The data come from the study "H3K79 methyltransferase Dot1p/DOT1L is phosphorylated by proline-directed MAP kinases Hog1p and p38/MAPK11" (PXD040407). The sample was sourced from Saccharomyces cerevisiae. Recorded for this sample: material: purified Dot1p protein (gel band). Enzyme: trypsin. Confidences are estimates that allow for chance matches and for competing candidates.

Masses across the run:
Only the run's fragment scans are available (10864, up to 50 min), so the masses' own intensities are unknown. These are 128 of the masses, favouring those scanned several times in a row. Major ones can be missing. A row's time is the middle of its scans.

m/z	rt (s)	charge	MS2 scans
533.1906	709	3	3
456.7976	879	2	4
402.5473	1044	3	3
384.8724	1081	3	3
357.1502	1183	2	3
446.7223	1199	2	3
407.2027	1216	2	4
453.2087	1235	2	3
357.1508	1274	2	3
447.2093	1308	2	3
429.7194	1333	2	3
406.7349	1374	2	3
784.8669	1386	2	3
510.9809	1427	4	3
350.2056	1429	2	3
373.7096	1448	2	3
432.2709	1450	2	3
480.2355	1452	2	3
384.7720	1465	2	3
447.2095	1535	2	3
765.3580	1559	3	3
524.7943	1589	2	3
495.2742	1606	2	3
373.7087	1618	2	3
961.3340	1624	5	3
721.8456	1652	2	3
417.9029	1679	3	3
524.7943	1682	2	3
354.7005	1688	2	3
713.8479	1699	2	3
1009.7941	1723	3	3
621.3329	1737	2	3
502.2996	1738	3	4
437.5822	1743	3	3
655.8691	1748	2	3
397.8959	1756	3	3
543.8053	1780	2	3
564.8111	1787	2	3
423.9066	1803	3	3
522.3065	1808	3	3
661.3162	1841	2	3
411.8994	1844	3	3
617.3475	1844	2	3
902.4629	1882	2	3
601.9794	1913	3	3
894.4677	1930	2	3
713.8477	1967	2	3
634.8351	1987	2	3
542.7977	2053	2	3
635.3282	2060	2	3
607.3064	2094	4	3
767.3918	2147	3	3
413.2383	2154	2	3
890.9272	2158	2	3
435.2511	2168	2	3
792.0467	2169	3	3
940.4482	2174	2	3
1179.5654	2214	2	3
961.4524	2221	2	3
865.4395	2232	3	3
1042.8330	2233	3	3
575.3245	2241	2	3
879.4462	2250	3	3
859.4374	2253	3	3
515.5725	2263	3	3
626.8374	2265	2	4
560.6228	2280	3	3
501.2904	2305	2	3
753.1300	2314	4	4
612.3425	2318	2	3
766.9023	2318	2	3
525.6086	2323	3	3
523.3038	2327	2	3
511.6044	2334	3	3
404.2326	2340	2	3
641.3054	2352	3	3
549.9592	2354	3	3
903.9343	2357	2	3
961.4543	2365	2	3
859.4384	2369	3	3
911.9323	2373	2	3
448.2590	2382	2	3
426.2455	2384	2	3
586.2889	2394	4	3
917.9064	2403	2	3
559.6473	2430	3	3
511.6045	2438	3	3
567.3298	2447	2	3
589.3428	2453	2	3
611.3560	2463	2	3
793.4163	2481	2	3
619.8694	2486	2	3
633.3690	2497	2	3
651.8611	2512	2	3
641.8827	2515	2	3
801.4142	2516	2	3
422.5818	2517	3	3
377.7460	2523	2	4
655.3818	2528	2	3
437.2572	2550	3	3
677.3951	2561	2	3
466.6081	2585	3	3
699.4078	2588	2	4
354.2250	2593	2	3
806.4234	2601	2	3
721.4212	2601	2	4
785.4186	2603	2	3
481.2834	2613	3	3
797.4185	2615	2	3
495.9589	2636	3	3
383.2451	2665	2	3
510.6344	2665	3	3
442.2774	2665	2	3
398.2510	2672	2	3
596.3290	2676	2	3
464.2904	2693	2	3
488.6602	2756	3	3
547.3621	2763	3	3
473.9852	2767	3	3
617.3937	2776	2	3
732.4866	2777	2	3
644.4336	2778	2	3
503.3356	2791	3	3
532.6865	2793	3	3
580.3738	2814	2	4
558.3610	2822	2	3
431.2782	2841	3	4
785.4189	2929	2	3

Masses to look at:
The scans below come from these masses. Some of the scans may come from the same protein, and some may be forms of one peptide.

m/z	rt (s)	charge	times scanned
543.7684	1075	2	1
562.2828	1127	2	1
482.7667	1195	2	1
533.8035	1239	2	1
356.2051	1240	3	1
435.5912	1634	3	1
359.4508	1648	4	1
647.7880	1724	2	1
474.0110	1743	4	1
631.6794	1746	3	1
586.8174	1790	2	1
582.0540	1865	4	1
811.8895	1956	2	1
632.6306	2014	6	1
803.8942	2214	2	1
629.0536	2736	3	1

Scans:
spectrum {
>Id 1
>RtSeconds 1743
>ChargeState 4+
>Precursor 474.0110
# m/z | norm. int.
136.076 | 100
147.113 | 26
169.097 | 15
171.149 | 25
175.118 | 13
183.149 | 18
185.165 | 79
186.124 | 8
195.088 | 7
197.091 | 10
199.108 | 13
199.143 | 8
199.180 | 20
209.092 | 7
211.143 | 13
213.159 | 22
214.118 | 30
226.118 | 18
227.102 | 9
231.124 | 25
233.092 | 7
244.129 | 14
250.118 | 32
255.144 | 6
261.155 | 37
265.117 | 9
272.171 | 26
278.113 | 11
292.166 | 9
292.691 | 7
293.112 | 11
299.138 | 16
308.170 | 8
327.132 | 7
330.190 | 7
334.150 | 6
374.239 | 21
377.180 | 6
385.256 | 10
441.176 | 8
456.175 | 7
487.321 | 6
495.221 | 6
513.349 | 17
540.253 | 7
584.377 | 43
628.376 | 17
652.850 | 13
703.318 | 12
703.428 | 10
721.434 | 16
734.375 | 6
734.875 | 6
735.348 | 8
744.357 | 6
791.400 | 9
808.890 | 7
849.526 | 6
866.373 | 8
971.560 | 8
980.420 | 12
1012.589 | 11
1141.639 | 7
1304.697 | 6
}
Interpreted peaks: y(1) +K 147.113; y(2) +N 261.155; y(3) +I 374.239; y(4) +I 487.321; y(5) +P 584.377; y(5)^2 292.691; y(6) +H 721.434; y(7) +K 849.526; y(8) +Y 1012.589; y(9) +E 1141.639; y(10) +Y 1304.697; y(10)^2 652.850; y(11)^2 +Y 734.375; y(12)^2 +N 791.400; b(2) +LV 213.159; y(2)-NH3 244.129; a(2) 185.165; int(VV-CO) 171.149; int(PI-CO) 183.149; int(VN-CO) 186.124; int(VV) 199.143; int(PI) 211.143; int(VN) 214.118; int(NY-CO) 250.118; int(YE-CO) 265.117; int(NY) 278.113; int(YK) 292.166; int(YE) 293.112; int(YY-CO) 299.138; int(YY) 327.132; int(VNY) 377.180; int(NYY) 441.176; int(YYE) 456.175; imm(Y) 136.076; y(11)^2 13C 734.875
Match: LVVNYYEYKHPIINK
P(correct): 0.99
Source protein: ARS-binding factor 1 (ABF1, P14164)

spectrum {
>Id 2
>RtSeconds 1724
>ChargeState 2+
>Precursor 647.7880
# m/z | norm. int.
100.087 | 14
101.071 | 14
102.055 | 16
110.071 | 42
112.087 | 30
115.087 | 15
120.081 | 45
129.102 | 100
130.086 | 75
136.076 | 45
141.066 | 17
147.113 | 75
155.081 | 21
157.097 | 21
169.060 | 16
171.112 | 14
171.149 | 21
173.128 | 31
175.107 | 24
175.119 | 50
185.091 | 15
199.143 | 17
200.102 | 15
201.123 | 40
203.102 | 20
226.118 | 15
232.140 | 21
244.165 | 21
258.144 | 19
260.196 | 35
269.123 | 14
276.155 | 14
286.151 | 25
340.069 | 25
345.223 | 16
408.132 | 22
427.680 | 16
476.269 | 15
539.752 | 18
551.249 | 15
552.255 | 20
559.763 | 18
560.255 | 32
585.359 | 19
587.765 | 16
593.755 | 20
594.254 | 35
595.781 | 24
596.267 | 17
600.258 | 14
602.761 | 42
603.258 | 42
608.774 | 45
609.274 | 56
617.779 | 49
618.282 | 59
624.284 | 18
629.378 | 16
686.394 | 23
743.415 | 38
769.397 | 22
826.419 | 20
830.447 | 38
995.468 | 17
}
Interpreted peaks: no assignments
Match: no reliable match

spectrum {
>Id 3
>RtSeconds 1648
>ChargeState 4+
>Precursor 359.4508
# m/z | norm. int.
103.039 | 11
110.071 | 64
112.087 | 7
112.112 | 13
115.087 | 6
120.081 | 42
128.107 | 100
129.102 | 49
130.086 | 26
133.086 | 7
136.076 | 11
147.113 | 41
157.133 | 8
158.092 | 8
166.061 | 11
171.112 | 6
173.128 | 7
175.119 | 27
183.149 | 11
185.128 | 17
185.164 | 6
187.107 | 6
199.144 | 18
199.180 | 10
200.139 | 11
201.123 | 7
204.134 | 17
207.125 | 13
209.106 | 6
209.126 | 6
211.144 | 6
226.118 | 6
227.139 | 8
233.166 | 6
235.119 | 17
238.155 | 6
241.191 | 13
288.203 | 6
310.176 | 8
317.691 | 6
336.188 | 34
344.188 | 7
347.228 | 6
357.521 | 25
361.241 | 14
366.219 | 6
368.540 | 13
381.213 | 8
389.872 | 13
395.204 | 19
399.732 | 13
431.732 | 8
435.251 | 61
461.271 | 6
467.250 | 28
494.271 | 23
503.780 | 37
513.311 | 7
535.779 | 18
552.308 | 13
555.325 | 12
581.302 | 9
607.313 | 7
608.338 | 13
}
Interpreted peaks: no assignments
Match: unidentified

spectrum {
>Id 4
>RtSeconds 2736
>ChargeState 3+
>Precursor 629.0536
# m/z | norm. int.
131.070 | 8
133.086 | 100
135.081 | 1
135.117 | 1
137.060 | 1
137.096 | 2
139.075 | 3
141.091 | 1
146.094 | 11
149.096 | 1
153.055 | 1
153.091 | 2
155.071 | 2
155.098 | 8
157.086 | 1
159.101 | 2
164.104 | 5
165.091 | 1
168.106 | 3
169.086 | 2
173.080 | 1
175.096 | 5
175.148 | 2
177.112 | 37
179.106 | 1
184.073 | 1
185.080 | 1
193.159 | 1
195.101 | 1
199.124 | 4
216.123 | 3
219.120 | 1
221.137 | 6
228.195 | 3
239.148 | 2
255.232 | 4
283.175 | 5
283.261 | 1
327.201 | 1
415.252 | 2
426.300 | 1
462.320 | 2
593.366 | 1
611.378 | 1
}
Interpreted peaks: no assignments
Match: unidentified

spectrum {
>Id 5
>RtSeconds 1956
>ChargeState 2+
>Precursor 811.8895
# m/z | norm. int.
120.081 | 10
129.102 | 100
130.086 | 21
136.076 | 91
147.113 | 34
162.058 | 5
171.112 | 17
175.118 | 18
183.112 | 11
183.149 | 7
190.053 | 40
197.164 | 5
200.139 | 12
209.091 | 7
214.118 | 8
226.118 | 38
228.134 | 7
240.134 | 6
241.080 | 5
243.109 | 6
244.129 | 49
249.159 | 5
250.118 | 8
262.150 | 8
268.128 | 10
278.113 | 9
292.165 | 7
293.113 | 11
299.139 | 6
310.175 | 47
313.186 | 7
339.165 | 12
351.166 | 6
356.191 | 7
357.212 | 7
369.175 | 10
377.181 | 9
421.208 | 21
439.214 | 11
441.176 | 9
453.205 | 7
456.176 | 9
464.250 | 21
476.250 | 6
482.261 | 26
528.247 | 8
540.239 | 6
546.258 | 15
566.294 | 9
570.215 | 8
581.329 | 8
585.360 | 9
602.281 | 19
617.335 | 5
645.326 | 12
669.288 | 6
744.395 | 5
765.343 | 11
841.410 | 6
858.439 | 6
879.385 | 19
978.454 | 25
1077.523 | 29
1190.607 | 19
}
Interpreted peaks: y(1) +K 147.113; y(2) +Y 310.175; y(3) +E 439.214; y(4) +Y 602.281; y(5) +Y 765.343; y(6) +N 879.385; y(7) +V 978.454; y(8) +V 1077.523; y(9) +L 1190.607; b(1) +(ac)-M(ox) 190.053; b(4) +DKL 546.258; b(5) +V 645.326; b(6) +V 744.395; b(7) +N 858.439; y(1)-H2O 129.102; y(1)-NH3 130.086; y(2)-H2O 292.165; y(3)-H2O 421.208; b(2)-CH4SO 241.080; b(3)-CH4SO 369.175; b(4)-CH4SO 482.261; b(4)-H2O 528.247; b(5)-CH4SO 581.329; b(7)-NH3 841.410; a(1) 162.058; a(5) 617.335; int(VN) 214.118; int(DK) 244.129; int(NY-CO) 250.118; int(NY) 278.113; int(YE) 293.113; int(VVN) 313.186; int(DKL) 357.212; int(VNY) 377.181; int(NYY) 441.176; int(YYE) 456.176; int(VVNY) 476.250; int(NYYE) 570.215; imm(Y) 136.076
Match: (ac)-M(ox)DKLVVNYYEYK
P(correct): 0.99
Source protein: ARS-binding factor 1 (ABF1, P14164)

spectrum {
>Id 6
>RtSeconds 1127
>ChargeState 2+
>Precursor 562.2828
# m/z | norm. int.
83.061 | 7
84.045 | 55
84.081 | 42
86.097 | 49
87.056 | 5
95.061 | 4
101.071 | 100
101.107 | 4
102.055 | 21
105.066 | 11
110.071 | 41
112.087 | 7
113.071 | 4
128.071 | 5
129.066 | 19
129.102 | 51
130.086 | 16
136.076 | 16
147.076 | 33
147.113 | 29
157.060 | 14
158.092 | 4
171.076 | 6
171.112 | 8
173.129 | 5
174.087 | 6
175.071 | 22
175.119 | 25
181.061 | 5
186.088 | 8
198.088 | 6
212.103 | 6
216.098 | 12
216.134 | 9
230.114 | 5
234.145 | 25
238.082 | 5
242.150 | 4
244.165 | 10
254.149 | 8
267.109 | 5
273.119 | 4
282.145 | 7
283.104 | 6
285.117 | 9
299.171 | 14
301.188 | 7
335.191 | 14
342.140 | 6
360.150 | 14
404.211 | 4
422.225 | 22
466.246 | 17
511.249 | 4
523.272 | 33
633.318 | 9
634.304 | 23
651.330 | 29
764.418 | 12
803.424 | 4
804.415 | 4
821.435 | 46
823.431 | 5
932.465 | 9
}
Interpreted peaks: y(1) +K 147.113; y(2) +S 234.145; y(3) +T 335.191; y(4) +S 422.225; y(5) +T 523.272; y(6) +Q 651.330; y(7) +I 764.418; y(8) +G 821.435; b(2) +SS 175.071; b(4) +QG 360.150; y(1)-H2O 129.102; y(1)-NH3 130.086; y(2)-H2O 216.134; y(4)-H2O 404.211; y(6)-H2O 633.318; y(6)-NH3 634.304; y(8)-H2O 803.424; y(8)-NH3 804.415; y(9)-NH3 932.465; y(9)-H2O^2 466.246; b(2)-H2O 157.060; b(3)-H2O 285.117; b(4)-H2O 342.140; a(2) 147.076; int(QG-CO) 158.092; int(GI) 171.112; int(QG) 186.088; int(SQ-H2O) 198.088; int(QT-H2O) 212.103; int(SQ) 216.098; int(QT) 230.114; int(IQ) 242.150; int(SQG) 273.119; int(QGI) 299.171; imm(Q-NH3) 84.045; imm(K-NH3) 84.081; imm(L/I) 86.097; imm(Q) 101.071; imm(K) 101.107
Match: SSQGIQTSTSK
P(correct): 0.99
Source protein: Rho-type GTPase-activating protein 2 (RGA2, Q06407)

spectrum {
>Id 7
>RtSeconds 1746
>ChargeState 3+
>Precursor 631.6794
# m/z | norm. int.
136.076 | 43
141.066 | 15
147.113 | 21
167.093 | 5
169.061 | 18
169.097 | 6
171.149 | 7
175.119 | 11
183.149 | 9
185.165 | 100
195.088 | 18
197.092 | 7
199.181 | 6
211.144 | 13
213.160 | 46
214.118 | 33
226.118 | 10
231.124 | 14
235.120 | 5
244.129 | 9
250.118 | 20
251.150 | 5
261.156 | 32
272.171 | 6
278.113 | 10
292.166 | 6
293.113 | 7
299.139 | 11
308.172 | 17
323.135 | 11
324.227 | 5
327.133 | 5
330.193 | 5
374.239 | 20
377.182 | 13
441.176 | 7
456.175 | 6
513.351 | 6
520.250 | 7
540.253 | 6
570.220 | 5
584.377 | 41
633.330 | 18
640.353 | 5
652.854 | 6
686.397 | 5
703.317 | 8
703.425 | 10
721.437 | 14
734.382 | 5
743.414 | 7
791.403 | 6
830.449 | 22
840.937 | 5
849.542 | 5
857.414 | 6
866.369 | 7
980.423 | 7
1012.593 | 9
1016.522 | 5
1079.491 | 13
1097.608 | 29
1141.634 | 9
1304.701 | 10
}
The same neutral mass as scan 1, at another charge and at about the same time. The peaks in common include that scan's y(5), y(6), y(8), y(9), y(10), y(10)^2, y(11)^2 and y(12)^2.
Interpreted peaks: y(1) +K 147.113; y(2) +N 261.156; y(3) +I 374.239; y(5) +PI 584.377; y(6) +H 721.437; y(8) +YK 1012.593; y(9) +E 1141.634; y(10) +Y 1304.701; y(10)^2 652.854; y(11)^2 +Y 734.382; y(12)^2 +N 791.403; y(13)^2 +V 840.937; b(2) +LV 213.160; y(2)-NH3 244.129; a(2) 185.165; int(PI-CO) 183.149; int(PI) 211.144; int(VN) 214.118; int(HP) 235.120; int(NY-CO) 250.118; int(NY) 278.113; int(YK) 292.166; int(YE) 293.113; int(YY-CO) 299.139; int(PII) 324.227; int(YY) 327.133; int(VNY) 377.182; int(NYY) 441.176; int(YYE) 456.175; int(NYYE) 570.220; imm(Y) 136.076
Match: LVVNYYEYKHPIINK
P(correct): 0.99
Source protein: ARS-binding factor 1 (ABF1, P14164)

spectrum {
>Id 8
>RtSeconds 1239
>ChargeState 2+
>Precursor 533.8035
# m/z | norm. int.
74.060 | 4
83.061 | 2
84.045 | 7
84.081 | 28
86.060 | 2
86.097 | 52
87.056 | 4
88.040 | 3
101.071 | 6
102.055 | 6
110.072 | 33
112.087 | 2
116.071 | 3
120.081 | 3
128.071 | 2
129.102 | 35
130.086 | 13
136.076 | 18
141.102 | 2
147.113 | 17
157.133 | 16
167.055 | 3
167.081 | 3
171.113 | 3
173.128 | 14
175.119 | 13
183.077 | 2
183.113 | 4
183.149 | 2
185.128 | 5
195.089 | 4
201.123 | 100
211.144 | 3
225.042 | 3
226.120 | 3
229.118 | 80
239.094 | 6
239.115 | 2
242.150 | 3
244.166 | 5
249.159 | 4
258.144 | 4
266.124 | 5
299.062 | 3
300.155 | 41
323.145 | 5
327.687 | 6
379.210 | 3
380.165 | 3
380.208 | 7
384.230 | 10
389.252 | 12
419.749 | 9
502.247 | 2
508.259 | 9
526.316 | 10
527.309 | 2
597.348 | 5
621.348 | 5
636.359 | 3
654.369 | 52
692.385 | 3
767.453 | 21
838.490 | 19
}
Interpreted peaks: y(1) +K 147.113; y(4) +GGK 389.252; y(6) +AH 597.348; y(7) +G 654.369; y(7)^2 327.687; y(8) +I 767.453; y(8)^2 384.230; y(9) +A 838.490; y(9)^2 419.749; b(2) +DL 229.118; b(3) +A 300.155; y(1)-H2O 129.102; y(1)-NH3 130.086; a(1) 88.040; a(2) 201.123; int(LA-CO) 157.133; int(IG) 171.113; int(LA) 185.128; int(HG) 195.089; int(AIG) 242.150; int(GAH) 266.124; int(GAHG) 323.145; int(IGAH) 379.210; imm(K-NH3) 84.081; imm(L/I) 86.097; imm(H) 110.072
Match: DLAIGAHGGKK
P(correct): 0.99
Source protein: ARS-binding factor 1 (ABF1, P14164)

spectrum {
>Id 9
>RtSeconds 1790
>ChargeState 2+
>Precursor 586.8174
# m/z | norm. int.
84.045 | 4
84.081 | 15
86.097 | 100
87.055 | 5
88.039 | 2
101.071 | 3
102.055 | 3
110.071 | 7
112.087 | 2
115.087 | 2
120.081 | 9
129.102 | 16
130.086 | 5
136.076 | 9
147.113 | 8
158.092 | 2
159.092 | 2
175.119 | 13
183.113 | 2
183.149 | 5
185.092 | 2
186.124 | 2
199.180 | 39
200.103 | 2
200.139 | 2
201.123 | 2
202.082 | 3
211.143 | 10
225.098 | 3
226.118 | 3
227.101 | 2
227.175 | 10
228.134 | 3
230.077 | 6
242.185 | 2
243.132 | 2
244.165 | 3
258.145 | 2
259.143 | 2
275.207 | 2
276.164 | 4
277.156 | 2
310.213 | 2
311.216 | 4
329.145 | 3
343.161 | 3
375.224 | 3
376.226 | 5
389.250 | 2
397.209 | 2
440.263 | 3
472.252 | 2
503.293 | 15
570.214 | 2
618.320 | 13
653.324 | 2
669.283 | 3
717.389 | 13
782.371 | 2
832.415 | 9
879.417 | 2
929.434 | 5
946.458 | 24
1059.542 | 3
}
Interpreted peaks: y(1) +R 175.119; y(2) +T 276.164; y(3) +L 389.250; y(4) +N 503.293; y(5) +D 618.320; y(6) +V 717.389; y(7) +D 832.415; y(8) +N 946.458; y(9) +L 1059.542; b(2) +LL 227.175; y(1)-NH3 158.092; y(2)-NH3 259.143; y(8)-NH3 929.434; a(2) 199.180; int(LN-CO) 200.139; int(ND-CO) 202.082; int(LN) 228.134; int(ND) 230.077; int(NDV) 329.145; int(LND) 343.161; imm(L/I) 86.097; imm(N) 87.055; imm(D) 88.039; imm(R-NH3) 112.087
Match: LLNDVDNLTR
P(correct): 0.99
Source protein: Rho-type GTPase-activating protein 2 (RGA2, Q06407)
Probable second peptide in the scan: SHSEEVIVPEFNSSAK, charge 3, m/z 587.29; its peaks: y(1) 147.113; b(2) 225.098; b(5) 570.214; y(6) 653.324; b(6) 669.283; b(7) 782.371; y(8) 879.417

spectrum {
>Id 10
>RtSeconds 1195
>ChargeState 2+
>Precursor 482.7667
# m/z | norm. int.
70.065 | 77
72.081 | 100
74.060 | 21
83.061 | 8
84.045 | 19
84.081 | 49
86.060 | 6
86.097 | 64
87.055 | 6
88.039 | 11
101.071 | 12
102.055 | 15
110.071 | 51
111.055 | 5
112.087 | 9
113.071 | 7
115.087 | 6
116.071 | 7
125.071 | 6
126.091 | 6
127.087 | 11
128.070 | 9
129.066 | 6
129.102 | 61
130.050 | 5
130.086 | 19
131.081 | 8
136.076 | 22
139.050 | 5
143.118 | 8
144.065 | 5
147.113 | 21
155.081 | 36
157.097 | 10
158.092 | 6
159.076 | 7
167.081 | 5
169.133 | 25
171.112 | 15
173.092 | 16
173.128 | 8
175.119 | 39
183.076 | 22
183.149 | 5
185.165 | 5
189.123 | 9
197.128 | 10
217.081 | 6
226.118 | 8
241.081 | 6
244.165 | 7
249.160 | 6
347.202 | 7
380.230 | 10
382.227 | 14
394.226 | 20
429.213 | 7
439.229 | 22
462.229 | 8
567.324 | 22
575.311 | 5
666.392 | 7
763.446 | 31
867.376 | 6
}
Interpreted peaks: y(1) +K 147.113; b(3) +KFA 347.202; b(4) +D 462.229; b(5) +I 575.311; y(1)-H2O 129.102; y(1)-NH3 130.086; imm(K-NH3) 84.081; imm(L/I) 86.097; imm(D) 88.039
Match: KFADIGWK
P(correct): 0.45
Source protein: Transcriptional regulatory protein EDS1 (EDS1, P38073), if the peptide is right

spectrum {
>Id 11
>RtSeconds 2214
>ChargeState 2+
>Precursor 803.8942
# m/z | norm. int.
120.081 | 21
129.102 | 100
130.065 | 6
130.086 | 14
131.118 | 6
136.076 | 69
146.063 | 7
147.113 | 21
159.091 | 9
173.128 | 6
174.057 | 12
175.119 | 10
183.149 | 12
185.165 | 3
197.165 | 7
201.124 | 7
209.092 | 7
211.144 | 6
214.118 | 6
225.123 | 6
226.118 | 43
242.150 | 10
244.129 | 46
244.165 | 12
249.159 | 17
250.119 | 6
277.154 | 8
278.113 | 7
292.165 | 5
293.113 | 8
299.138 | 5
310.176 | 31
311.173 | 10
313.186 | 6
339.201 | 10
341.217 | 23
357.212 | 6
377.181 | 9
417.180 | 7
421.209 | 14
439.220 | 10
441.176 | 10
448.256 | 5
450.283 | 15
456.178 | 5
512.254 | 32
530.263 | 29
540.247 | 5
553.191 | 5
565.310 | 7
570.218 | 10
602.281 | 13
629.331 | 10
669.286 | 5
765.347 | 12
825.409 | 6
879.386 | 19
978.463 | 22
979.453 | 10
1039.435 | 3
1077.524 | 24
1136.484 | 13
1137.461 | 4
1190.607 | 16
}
Against scan 5, this peptide measures about 15.99 Da lighter. The peaks in common include that scan's y(2), y(3), y(4), y(5), y(6), y(7), y(8) and y(9). Shifted by that mass: that scan's b(1) to 174.057, b(4) to 530.263, b(5) to 629.331.
Interpreted peaks: y(1) +K 147.113; y(2) +Y 310.176; y(3) +E 439.220; y(4) +Y 602.281; y(5) +Y 765.347; y(6) +N 879.386; y(7) +V 978.463; y(8) +V 1077.524; y(9) +L 1190.607; b(1) +(ac)-M 174.057; b(3) +DK 417.180; b(4) +L 530.263; b(5) +V 629.331; y(1)-H2O 129.102; y(1)-NH3 130.086; y(2)-H2O 292.165; y(3)-H2O 421.209; b(4)-H2O 512.254; b(7)-NH3 825.409; a(1) 146.063; int(VN) 214.118; int(DK) 244.129; int(NY-CO) 250.119; int(NY) 278.113; int(YE) 293.113; int(VVN) 313.186; int(DKL) 357.212; int(VNY) 377.181; int(NYY) 441.176; int(YYE) 456.178; int(VNYY) 540.247; int(NYYE) 570.218; imm(Y) 136.076
Match: (ac)-MDKLVVNYYEYK
P(correct): 0.99
Source protein: ARS-binding factor 1 (ABF1, P14164)

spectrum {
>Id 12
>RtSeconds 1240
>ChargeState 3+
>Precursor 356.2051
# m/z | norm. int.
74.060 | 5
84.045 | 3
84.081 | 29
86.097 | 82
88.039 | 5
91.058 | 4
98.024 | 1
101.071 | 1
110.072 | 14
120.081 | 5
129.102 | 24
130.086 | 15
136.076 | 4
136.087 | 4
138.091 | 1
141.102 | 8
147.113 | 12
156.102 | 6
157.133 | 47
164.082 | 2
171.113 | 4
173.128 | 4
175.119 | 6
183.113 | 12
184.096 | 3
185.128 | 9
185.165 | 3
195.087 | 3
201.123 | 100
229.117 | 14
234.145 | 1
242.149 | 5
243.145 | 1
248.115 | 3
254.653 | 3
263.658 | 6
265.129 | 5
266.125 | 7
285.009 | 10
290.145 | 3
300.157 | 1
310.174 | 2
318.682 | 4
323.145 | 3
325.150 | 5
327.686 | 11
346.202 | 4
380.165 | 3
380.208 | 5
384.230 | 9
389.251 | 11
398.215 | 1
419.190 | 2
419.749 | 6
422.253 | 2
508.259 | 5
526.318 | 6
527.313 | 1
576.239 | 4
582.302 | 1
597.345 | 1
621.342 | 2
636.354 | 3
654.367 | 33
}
The same neutral mass as scan 8, in a different charge state and at about the same time. Recurring here: that scan's b(3), y(1), y(4), y(6), y(7), y(7)^2, y(8)^2 and y(9)^2.
Interpreted peaks: y(1) +K 147.113; y(1)^2 74.060; y(4) +GGK 389.251; y(5)^2 +H 263.658; y(6) +A 597.345; y(7) +G 654.367; y(7)^2 327.686; y(8)^2 +I 384.230; y(9)^2 +A 419.749; b(2) +DL 229.117; b(3) +A 300.157; y(1)-H2O 129.102; y(1)-NH3 130.086; a(1) 88.039; a(2) 201.123; int(LA-CO) 157.133; int(IG) 171.113; int(LA) 185.128; int(HG) 195.087; int(AIG) 242.149; int(GGK) 243.145; int(GAH) 266.125; int(GAHG) 323.145; imm(K-NH3) 84.081; imm(L/I) 86.097; imm(H) 110.072
Match: DLAIGAHGGKK
P(correct): 0.99
Source protein: ARS-binding factor 1 (ABF1, P14164)

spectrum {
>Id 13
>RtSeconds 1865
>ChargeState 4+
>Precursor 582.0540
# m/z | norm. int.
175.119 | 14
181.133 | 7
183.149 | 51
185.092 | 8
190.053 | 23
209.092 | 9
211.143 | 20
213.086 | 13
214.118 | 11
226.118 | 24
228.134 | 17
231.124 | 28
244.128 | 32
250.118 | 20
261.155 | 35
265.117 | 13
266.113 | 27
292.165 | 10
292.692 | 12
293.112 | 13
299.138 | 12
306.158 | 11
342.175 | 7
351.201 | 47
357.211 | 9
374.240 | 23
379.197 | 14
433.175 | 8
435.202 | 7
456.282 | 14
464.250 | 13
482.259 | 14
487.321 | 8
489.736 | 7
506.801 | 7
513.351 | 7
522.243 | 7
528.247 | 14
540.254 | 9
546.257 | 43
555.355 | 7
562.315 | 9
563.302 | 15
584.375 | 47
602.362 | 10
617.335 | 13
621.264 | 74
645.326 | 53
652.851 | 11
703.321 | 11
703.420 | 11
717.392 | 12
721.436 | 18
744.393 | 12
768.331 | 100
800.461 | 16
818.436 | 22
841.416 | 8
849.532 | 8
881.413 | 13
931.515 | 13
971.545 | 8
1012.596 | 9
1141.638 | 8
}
Relative to scan 5, this peptide measures about 702.42 Da heavier. Shared peaks include that scan's b(1), b(4), b(5) and b(6). Moved by the same mass: that scan's y(1) to 849.532 (y(7) here), y(2) to 1012.596 (y(8) here), y(3) to 1141.638 (y(9) here).
Interpreted peaks: y(2) +NK 261.155; y(3) +I 374.240; y(4) +I 487.321; y(5) +P 584.375; y(5)^2 292.692; y(6) +H 721.436; y(7) +K 849.532; y(8) +Y 1012.596; y(8)^2 506.801; y(9) +E 1141.638; y(10)^2 +Y 652.851; b(1) +(ac)-M(ox) 190.053; b(3) +DK 433.175; b(4) +L 546.257; b(5) +V 645.326; b(6) +V 744.393; y(2)-NH3 244.128; y(3)-NH3 357.211; y(9)-H2O^2 562.315; b(4)-CH4SO 482.259; b(4)-H2O 528.247; b(4)-NH3^2 265.117; b(7)-NH3 841.416; a(5) 617.335; int(DKLV) 456.282
Match: (ac)-M(ox)DKLVVNYYEYKHPIINK
P(correct): 0.99
Source protein: ARS-binding factor 1 (ABF1, P14164)

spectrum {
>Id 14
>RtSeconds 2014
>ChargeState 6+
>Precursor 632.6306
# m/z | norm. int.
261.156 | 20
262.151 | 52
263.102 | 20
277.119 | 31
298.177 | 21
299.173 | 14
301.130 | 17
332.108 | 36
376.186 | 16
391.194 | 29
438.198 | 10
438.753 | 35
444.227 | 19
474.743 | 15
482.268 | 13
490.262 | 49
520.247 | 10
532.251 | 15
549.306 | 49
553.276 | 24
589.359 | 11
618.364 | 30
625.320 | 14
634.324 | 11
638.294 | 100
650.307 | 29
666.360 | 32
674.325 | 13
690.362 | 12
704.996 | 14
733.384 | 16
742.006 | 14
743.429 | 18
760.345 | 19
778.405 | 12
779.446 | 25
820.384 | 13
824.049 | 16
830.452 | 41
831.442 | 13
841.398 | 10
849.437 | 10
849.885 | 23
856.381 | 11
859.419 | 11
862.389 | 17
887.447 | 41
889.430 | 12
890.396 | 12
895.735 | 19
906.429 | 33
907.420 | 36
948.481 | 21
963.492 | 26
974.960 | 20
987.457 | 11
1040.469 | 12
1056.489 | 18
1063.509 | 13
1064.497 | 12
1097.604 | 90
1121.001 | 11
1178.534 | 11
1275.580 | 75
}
Interpreted peaks: y(2) +SR 262.151; y(3) +E 391.194; y(4) +V 490.262; y(5) +K 618.364; y(6) +D 733.384; y(8) +TN 948.481; y(8)^2 474.743; y(9) +D 1063.509; y(9)^2 532.251; y(10) +D 1178.534; y(11) +P 1275.580; y(11)^2 638.294; y(15)^2 849.885; y(16)^2 +L 906.429; y(17)^2 +H 974.960; y(17)^3 650.307; y(18)^2 +Y 1056.489; y(19)^2 +E 1121.001; y(23)^3 895.735; b(8) 859.419; b(10)^2 +FV 553.276; b(8)-H2O 841.398; int(DF) 263.102; int(LAN) 299.173; int(YH) 301.130; int(TDD) 332.108; int(LDF) 376.186
Match: VSNDSKLDFVTDDLEYHLANTHPDDTNDKVESR via the M+1 peak
P(correct): 0.99
Source protein: ARS-binding factor 1 (ABF1, P14164)

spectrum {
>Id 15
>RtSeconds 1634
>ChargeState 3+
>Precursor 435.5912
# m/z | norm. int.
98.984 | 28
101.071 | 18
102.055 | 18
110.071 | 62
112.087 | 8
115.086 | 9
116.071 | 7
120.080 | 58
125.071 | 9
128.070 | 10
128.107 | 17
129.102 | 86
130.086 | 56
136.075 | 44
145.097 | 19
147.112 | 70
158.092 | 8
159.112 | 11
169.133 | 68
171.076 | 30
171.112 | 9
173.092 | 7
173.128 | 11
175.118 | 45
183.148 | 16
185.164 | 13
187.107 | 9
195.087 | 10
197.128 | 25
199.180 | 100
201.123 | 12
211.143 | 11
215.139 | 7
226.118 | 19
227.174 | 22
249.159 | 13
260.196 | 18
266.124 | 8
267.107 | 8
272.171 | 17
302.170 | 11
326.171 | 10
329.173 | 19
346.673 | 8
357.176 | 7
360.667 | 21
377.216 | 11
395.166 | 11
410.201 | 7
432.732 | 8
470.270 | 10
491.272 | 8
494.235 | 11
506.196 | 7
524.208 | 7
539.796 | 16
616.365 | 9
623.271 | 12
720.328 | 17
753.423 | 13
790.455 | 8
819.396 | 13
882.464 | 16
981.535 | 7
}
Interpreted peaks: y(1) +K 147.112; y(2) +L 260.196; y(5) +QEV 616.365; y(6) +H 753.423; y(6)^2 377.216; y(7) +E 882.464; y(8) +V 981.535; y(8)^2 491.272; y(9)^2 +P 539.796; b(2) +IL 227.174; y(1)-H2O 129.102; y(1)-NH3 130.086; y(7)-H2O^2 432.732; a(2) 199.180; int(PVE) 326.171; int(QEV) 357.176; int(EHQ) 395.166; int(VEHQ) 494.235; int(EHQE) 524.208; int(PVEHQE) 720.328; imm(Q) 101.071; imm(E) 102.055; imm(H) 110.071
Match: ILPVEHQEVLK
P(correct): 0.99
Source protein: Rho-type GTPase-activating protein 2 (RGA2, Q06407)

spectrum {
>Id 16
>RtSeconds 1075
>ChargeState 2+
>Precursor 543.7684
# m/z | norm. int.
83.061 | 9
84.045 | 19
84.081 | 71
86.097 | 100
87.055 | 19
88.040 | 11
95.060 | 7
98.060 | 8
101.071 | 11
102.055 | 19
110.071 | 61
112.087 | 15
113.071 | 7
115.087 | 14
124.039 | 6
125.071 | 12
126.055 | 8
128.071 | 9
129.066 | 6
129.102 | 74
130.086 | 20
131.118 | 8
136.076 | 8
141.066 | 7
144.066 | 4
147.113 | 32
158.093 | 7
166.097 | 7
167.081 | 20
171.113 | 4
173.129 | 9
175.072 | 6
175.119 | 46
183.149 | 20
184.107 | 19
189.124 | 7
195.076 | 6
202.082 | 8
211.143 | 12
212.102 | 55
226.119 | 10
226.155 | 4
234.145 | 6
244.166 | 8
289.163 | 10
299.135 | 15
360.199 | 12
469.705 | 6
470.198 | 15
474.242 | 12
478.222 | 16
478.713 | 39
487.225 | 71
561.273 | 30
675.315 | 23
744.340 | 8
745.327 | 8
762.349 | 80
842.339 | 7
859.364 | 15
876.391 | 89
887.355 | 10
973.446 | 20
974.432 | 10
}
Interpreted peaks: y(1) +R 175.119; y(2) +N 289.163; y(3) +A 360.199; y(4) +N 474.242; y(5) +S 561.273; y(6) +N 675.315; y(7) +S 762.349; y(8) +N 876.391; y(9) +P 973.446; y(9)^2 487.225; b(2) +IP 211.143; y(1)-NH3 158.093; y(7)-H2O 744.340; y(7)-NH3 745.327; y(8)-NH3 859.364; y(9)-H2O^2 478.222; y(9)-NH3^2 478.713; a(2) 183.149; int(PN-CO) 184.107; int(NS) 202.082; int(PN) 212.102; int(PNS) 299.135; imm(L/I) 86.097; imm(N) 87.055; imm(R-NH3) 112.087
Match: IPNSNSNANR
P(correct): 0.99
Source protein: Rho-type GTPase-activating protein 2 (RGA2, Q06407)

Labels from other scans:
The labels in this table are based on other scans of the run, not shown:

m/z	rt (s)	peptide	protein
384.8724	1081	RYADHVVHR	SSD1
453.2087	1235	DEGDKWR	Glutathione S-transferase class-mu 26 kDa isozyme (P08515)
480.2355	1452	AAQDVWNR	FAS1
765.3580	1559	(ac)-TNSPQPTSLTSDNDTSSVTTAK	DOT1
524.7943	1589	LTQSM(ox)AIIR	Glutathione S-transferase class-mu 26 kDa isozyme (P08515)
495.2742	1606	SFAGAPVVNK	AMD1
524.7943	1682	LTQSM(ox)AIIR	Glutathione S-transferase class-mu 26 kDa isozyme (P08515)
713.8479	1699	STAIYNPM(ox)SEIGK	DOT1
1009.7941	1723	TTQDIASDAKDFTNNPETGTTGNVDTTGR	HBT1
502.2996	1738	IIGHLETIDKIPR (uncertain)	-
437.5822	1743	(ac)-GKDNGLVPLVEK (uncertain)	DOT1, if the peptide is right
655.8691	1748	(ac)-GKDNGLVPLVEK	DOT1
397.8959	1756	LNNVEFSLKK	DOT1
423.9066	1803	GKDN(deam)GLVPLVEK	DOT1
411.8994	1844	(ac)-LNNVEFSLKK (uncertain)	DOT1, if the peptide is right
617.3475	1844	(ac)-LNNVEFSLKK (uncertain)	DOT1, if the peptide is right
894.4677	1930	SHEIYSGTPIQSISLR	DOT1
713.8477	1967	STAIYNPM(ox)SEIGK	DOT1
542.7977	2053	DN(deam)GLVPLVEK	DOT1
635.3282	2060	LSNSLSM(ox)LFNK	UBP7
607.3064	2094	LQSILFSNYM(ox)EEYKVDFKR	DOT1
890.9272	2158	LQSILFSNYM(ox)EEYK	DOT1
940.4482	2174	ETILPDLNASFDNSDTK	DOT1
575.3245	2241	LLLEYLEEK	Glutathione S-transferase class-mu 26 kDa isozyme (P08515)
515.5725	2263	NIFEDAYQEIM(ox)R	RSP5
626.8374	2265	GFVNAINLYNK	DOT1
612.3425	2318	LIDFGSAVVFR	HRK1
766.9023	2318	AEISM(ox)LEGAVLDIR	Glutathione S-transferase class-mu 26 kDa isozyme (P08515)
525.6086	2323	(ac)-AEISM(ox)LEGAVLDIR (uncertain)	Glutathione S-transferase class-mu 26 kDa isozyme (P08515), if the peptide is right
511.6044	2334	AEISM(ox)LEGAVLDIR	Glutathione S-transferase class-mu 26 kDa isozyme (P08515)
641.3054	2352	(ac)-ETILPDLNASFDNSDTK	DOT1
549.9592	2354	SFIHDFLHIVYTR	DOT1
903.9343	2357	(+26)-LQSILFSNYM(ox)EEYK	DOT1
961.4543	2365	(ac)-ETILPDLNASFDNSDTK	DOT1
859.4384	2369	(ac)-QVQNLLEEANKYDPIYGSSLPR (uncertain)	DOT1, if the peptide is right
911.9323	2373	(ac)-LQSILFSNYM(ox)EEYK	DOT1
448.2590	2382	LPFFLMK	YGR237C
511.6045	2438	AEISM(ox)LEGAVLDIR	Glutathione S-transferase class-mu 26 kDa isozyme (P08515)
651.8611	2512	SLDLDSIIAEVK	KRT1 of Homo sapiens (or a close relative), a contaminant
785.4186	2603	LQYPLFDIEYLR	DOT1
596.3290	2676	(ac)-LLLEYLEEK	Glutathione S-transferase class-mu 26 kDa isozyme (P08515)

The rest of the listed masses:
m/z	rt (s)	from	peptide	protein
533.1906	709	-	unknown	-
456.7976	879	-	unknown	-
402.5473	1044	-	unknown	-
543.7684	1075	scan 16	IPNSNSNANR	RGA2
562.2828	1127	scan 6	SSQGIQTSTSK	RGA2
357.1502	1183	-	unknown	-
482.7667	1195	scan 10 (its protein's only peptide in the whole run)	KFADIGWK (only a guess)	EDS1, if the peptide is right (rests on one peptide)
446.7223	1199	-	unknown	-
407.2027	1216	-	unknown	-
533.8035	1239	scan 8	DLAIGAHGGKK	ABF1
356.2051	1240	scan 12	DLAIGAHGGKK	ABF1
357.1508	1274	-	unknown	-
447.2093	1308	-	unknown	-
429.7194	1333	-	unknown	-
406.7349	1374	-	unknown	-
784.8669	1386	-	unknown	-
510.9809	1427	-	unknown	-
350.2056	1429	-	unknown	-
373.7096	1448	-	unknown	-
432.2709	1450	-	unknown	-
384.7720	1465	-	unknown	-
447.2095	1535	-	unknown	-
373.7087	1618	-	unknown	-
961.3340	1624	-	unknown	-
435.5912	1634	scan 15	ILPVEHQEVLK	RGA2
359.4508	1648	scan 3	unknown	-
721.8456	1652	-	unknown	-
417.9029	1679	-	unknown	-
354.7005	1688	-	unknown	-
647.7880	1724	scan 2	unknown	-
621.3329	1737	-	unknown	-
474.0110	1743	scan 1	LVVNYYEYKHPIINK	ABF1
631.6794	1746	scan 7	LVVNYYEYKHPIINK	ABF1
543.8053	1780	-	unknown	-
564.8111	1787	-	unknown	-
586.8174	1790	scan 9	LLNDVDNLTR	RGA2
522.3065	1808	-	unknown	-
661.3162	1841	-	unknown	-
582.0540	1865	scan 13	(ac)-M(ox)DKLVVNYYEYKHPIINK	ABF1
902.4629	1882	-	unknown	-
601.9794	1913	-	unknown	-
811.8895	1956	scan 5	(ac)-M(ox)DKLVVNYYEYK	ABF1
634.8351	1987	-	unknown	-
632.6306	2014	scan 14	VSNDSKLDFVTDDLEYHLANTHPDDTNDKVESR via the M+1 peak	ABF1
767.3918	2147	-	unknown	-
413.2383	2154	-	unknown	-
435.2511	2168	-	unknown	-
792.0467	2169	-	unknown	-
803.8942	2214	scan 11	(ac)-MDKLVVNYYEYK	ABF1
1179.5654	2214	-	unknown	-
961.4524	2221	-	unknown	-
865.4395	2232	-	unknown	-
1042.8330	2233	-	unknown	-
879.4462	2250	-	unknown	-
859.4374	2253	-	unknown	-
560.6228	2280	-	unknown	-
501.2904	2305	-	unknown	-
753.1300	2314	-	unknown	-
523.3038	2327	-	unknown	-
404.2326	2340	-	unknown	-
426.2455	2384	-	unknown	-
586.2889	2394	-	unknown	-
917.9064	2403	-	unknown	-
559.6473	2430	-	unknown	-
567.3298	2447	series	probably a PEG-type polymer or detergent, one of a series 44.026 Da apart in neutral mass	-
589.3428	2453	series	probably a PEG-type polymer or detergent, one of a series 44.026 Da apart in neutral mass	-
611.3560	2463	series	probably a PEG-type polymer or detergent, one of a series 44.026 Da apart in neutral mass	-
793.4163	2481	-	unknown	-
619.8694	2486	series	probably a PEG-type polymer or detergent, one of a series 44.026 Da apart in neutral mass	-
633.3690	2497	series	probably a PEG-type polymer or detergent, one of a series 44.026 Da apart in neutral mass	-
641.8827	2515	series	probably a PEG-type polymer or detergent, one of a series 44.026 Da apart in neutral mass	-
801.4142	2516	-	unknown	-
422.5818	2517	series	probably a PEG-type polymer or detergent, one of a series 44.026 Da apart in neutral mass	-
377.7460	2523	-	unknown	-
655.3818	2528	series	probably a PEG-type polymer or detergent, one of a series 44.026 Da apart in neutral mass	-
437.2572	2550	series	probably a PEG-type polymer or detergent, one of a series 44.026 Da apart in neutral mass	-
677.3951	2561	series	probably a PEG-type polymer or detergent, one of a series 44.026 Da apart in neutral mass	-
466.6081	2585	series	probably a PEG-type polymer or detergent, one of a series 44.026 Da apart in neutral mass	-
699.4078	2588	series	probably a PEG-type polymer or detergent, one of a series 44.026 Da apart in neutral mass	-
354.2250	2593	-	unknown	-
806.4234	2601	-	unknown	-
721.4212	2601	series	probably a PEG-type polymer or detergent, one of a series 44.026 Da apart in neutral mass	-
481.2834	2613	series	probably a PEG-type polymer or detergent, one of a series 44.026 Da apart in neutral mass	-
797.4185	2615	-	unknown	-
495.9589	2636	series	probably a PEG-type polymer or detergent, one of a series 44.026 Da apart in neutral mass	-
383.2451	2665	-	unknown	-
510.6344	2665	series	probably a PEG-type polymer or detergent, one of a series 44.026 Da apart in neutral mass	-
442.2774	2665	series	probably a PEG-type polymer or detergent, one of a series 44.026 Da apart in neutral mass	-
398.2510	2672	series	probably a PEG-type polymer or detergent, one of a series 44.026 Da apart in neutral mass	-
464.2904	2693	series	probably a PEG-type polymer or detergent, one of a series 44.026 Da apart in neutral mass	-
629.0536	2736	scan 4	unknown	-
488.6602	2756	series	probably a PEG-type polymer or detergent, one of a series 44.026 Da apart in neutral mass	-
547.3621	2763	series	probably a PEG-type polymer or detergent, one of a series 44.026 Da apart in neutral mass	-
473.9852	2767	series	probably a PEG-type polymer or detergent, one of a series 44.026 Da apart in neutral mass	-
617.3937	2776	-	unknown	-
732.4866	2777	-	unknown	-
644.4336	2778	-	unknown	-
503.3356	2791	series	probably a PEG-type polymer or detergent, one of a series 44.026 Da apart in neutral mass	-
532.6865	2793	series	probably a PEG-type polymer or detergent, one of a series 44.026 Da apart in neutral mass	-
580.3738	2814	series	probably a PEG-type polymer or detergent, one of a series 44.026 Da apart in neutral mass	-
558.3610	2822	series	probably a PEG-type polymer or detergent, one of a series 44.026 Da apart in neutral mass	-
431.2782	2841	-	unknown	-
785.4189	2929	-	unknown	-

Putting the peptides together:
- Scans 1, 5, 7, 8, 11, 12, 13 and 14: 5 peptides of ARS-binding factor 1 (ABF1, P14164). These scans cover residues 1-29 and 128-160 of its 731 residues.
- Scans 6, 9, 15 and 16: 4 peptides of Rho-type GTPase-activating protein 2 (RGA2, Q06407). These scans cover residues 285-294, 364-374, 656-665 and 934-944 of its 1009 residues.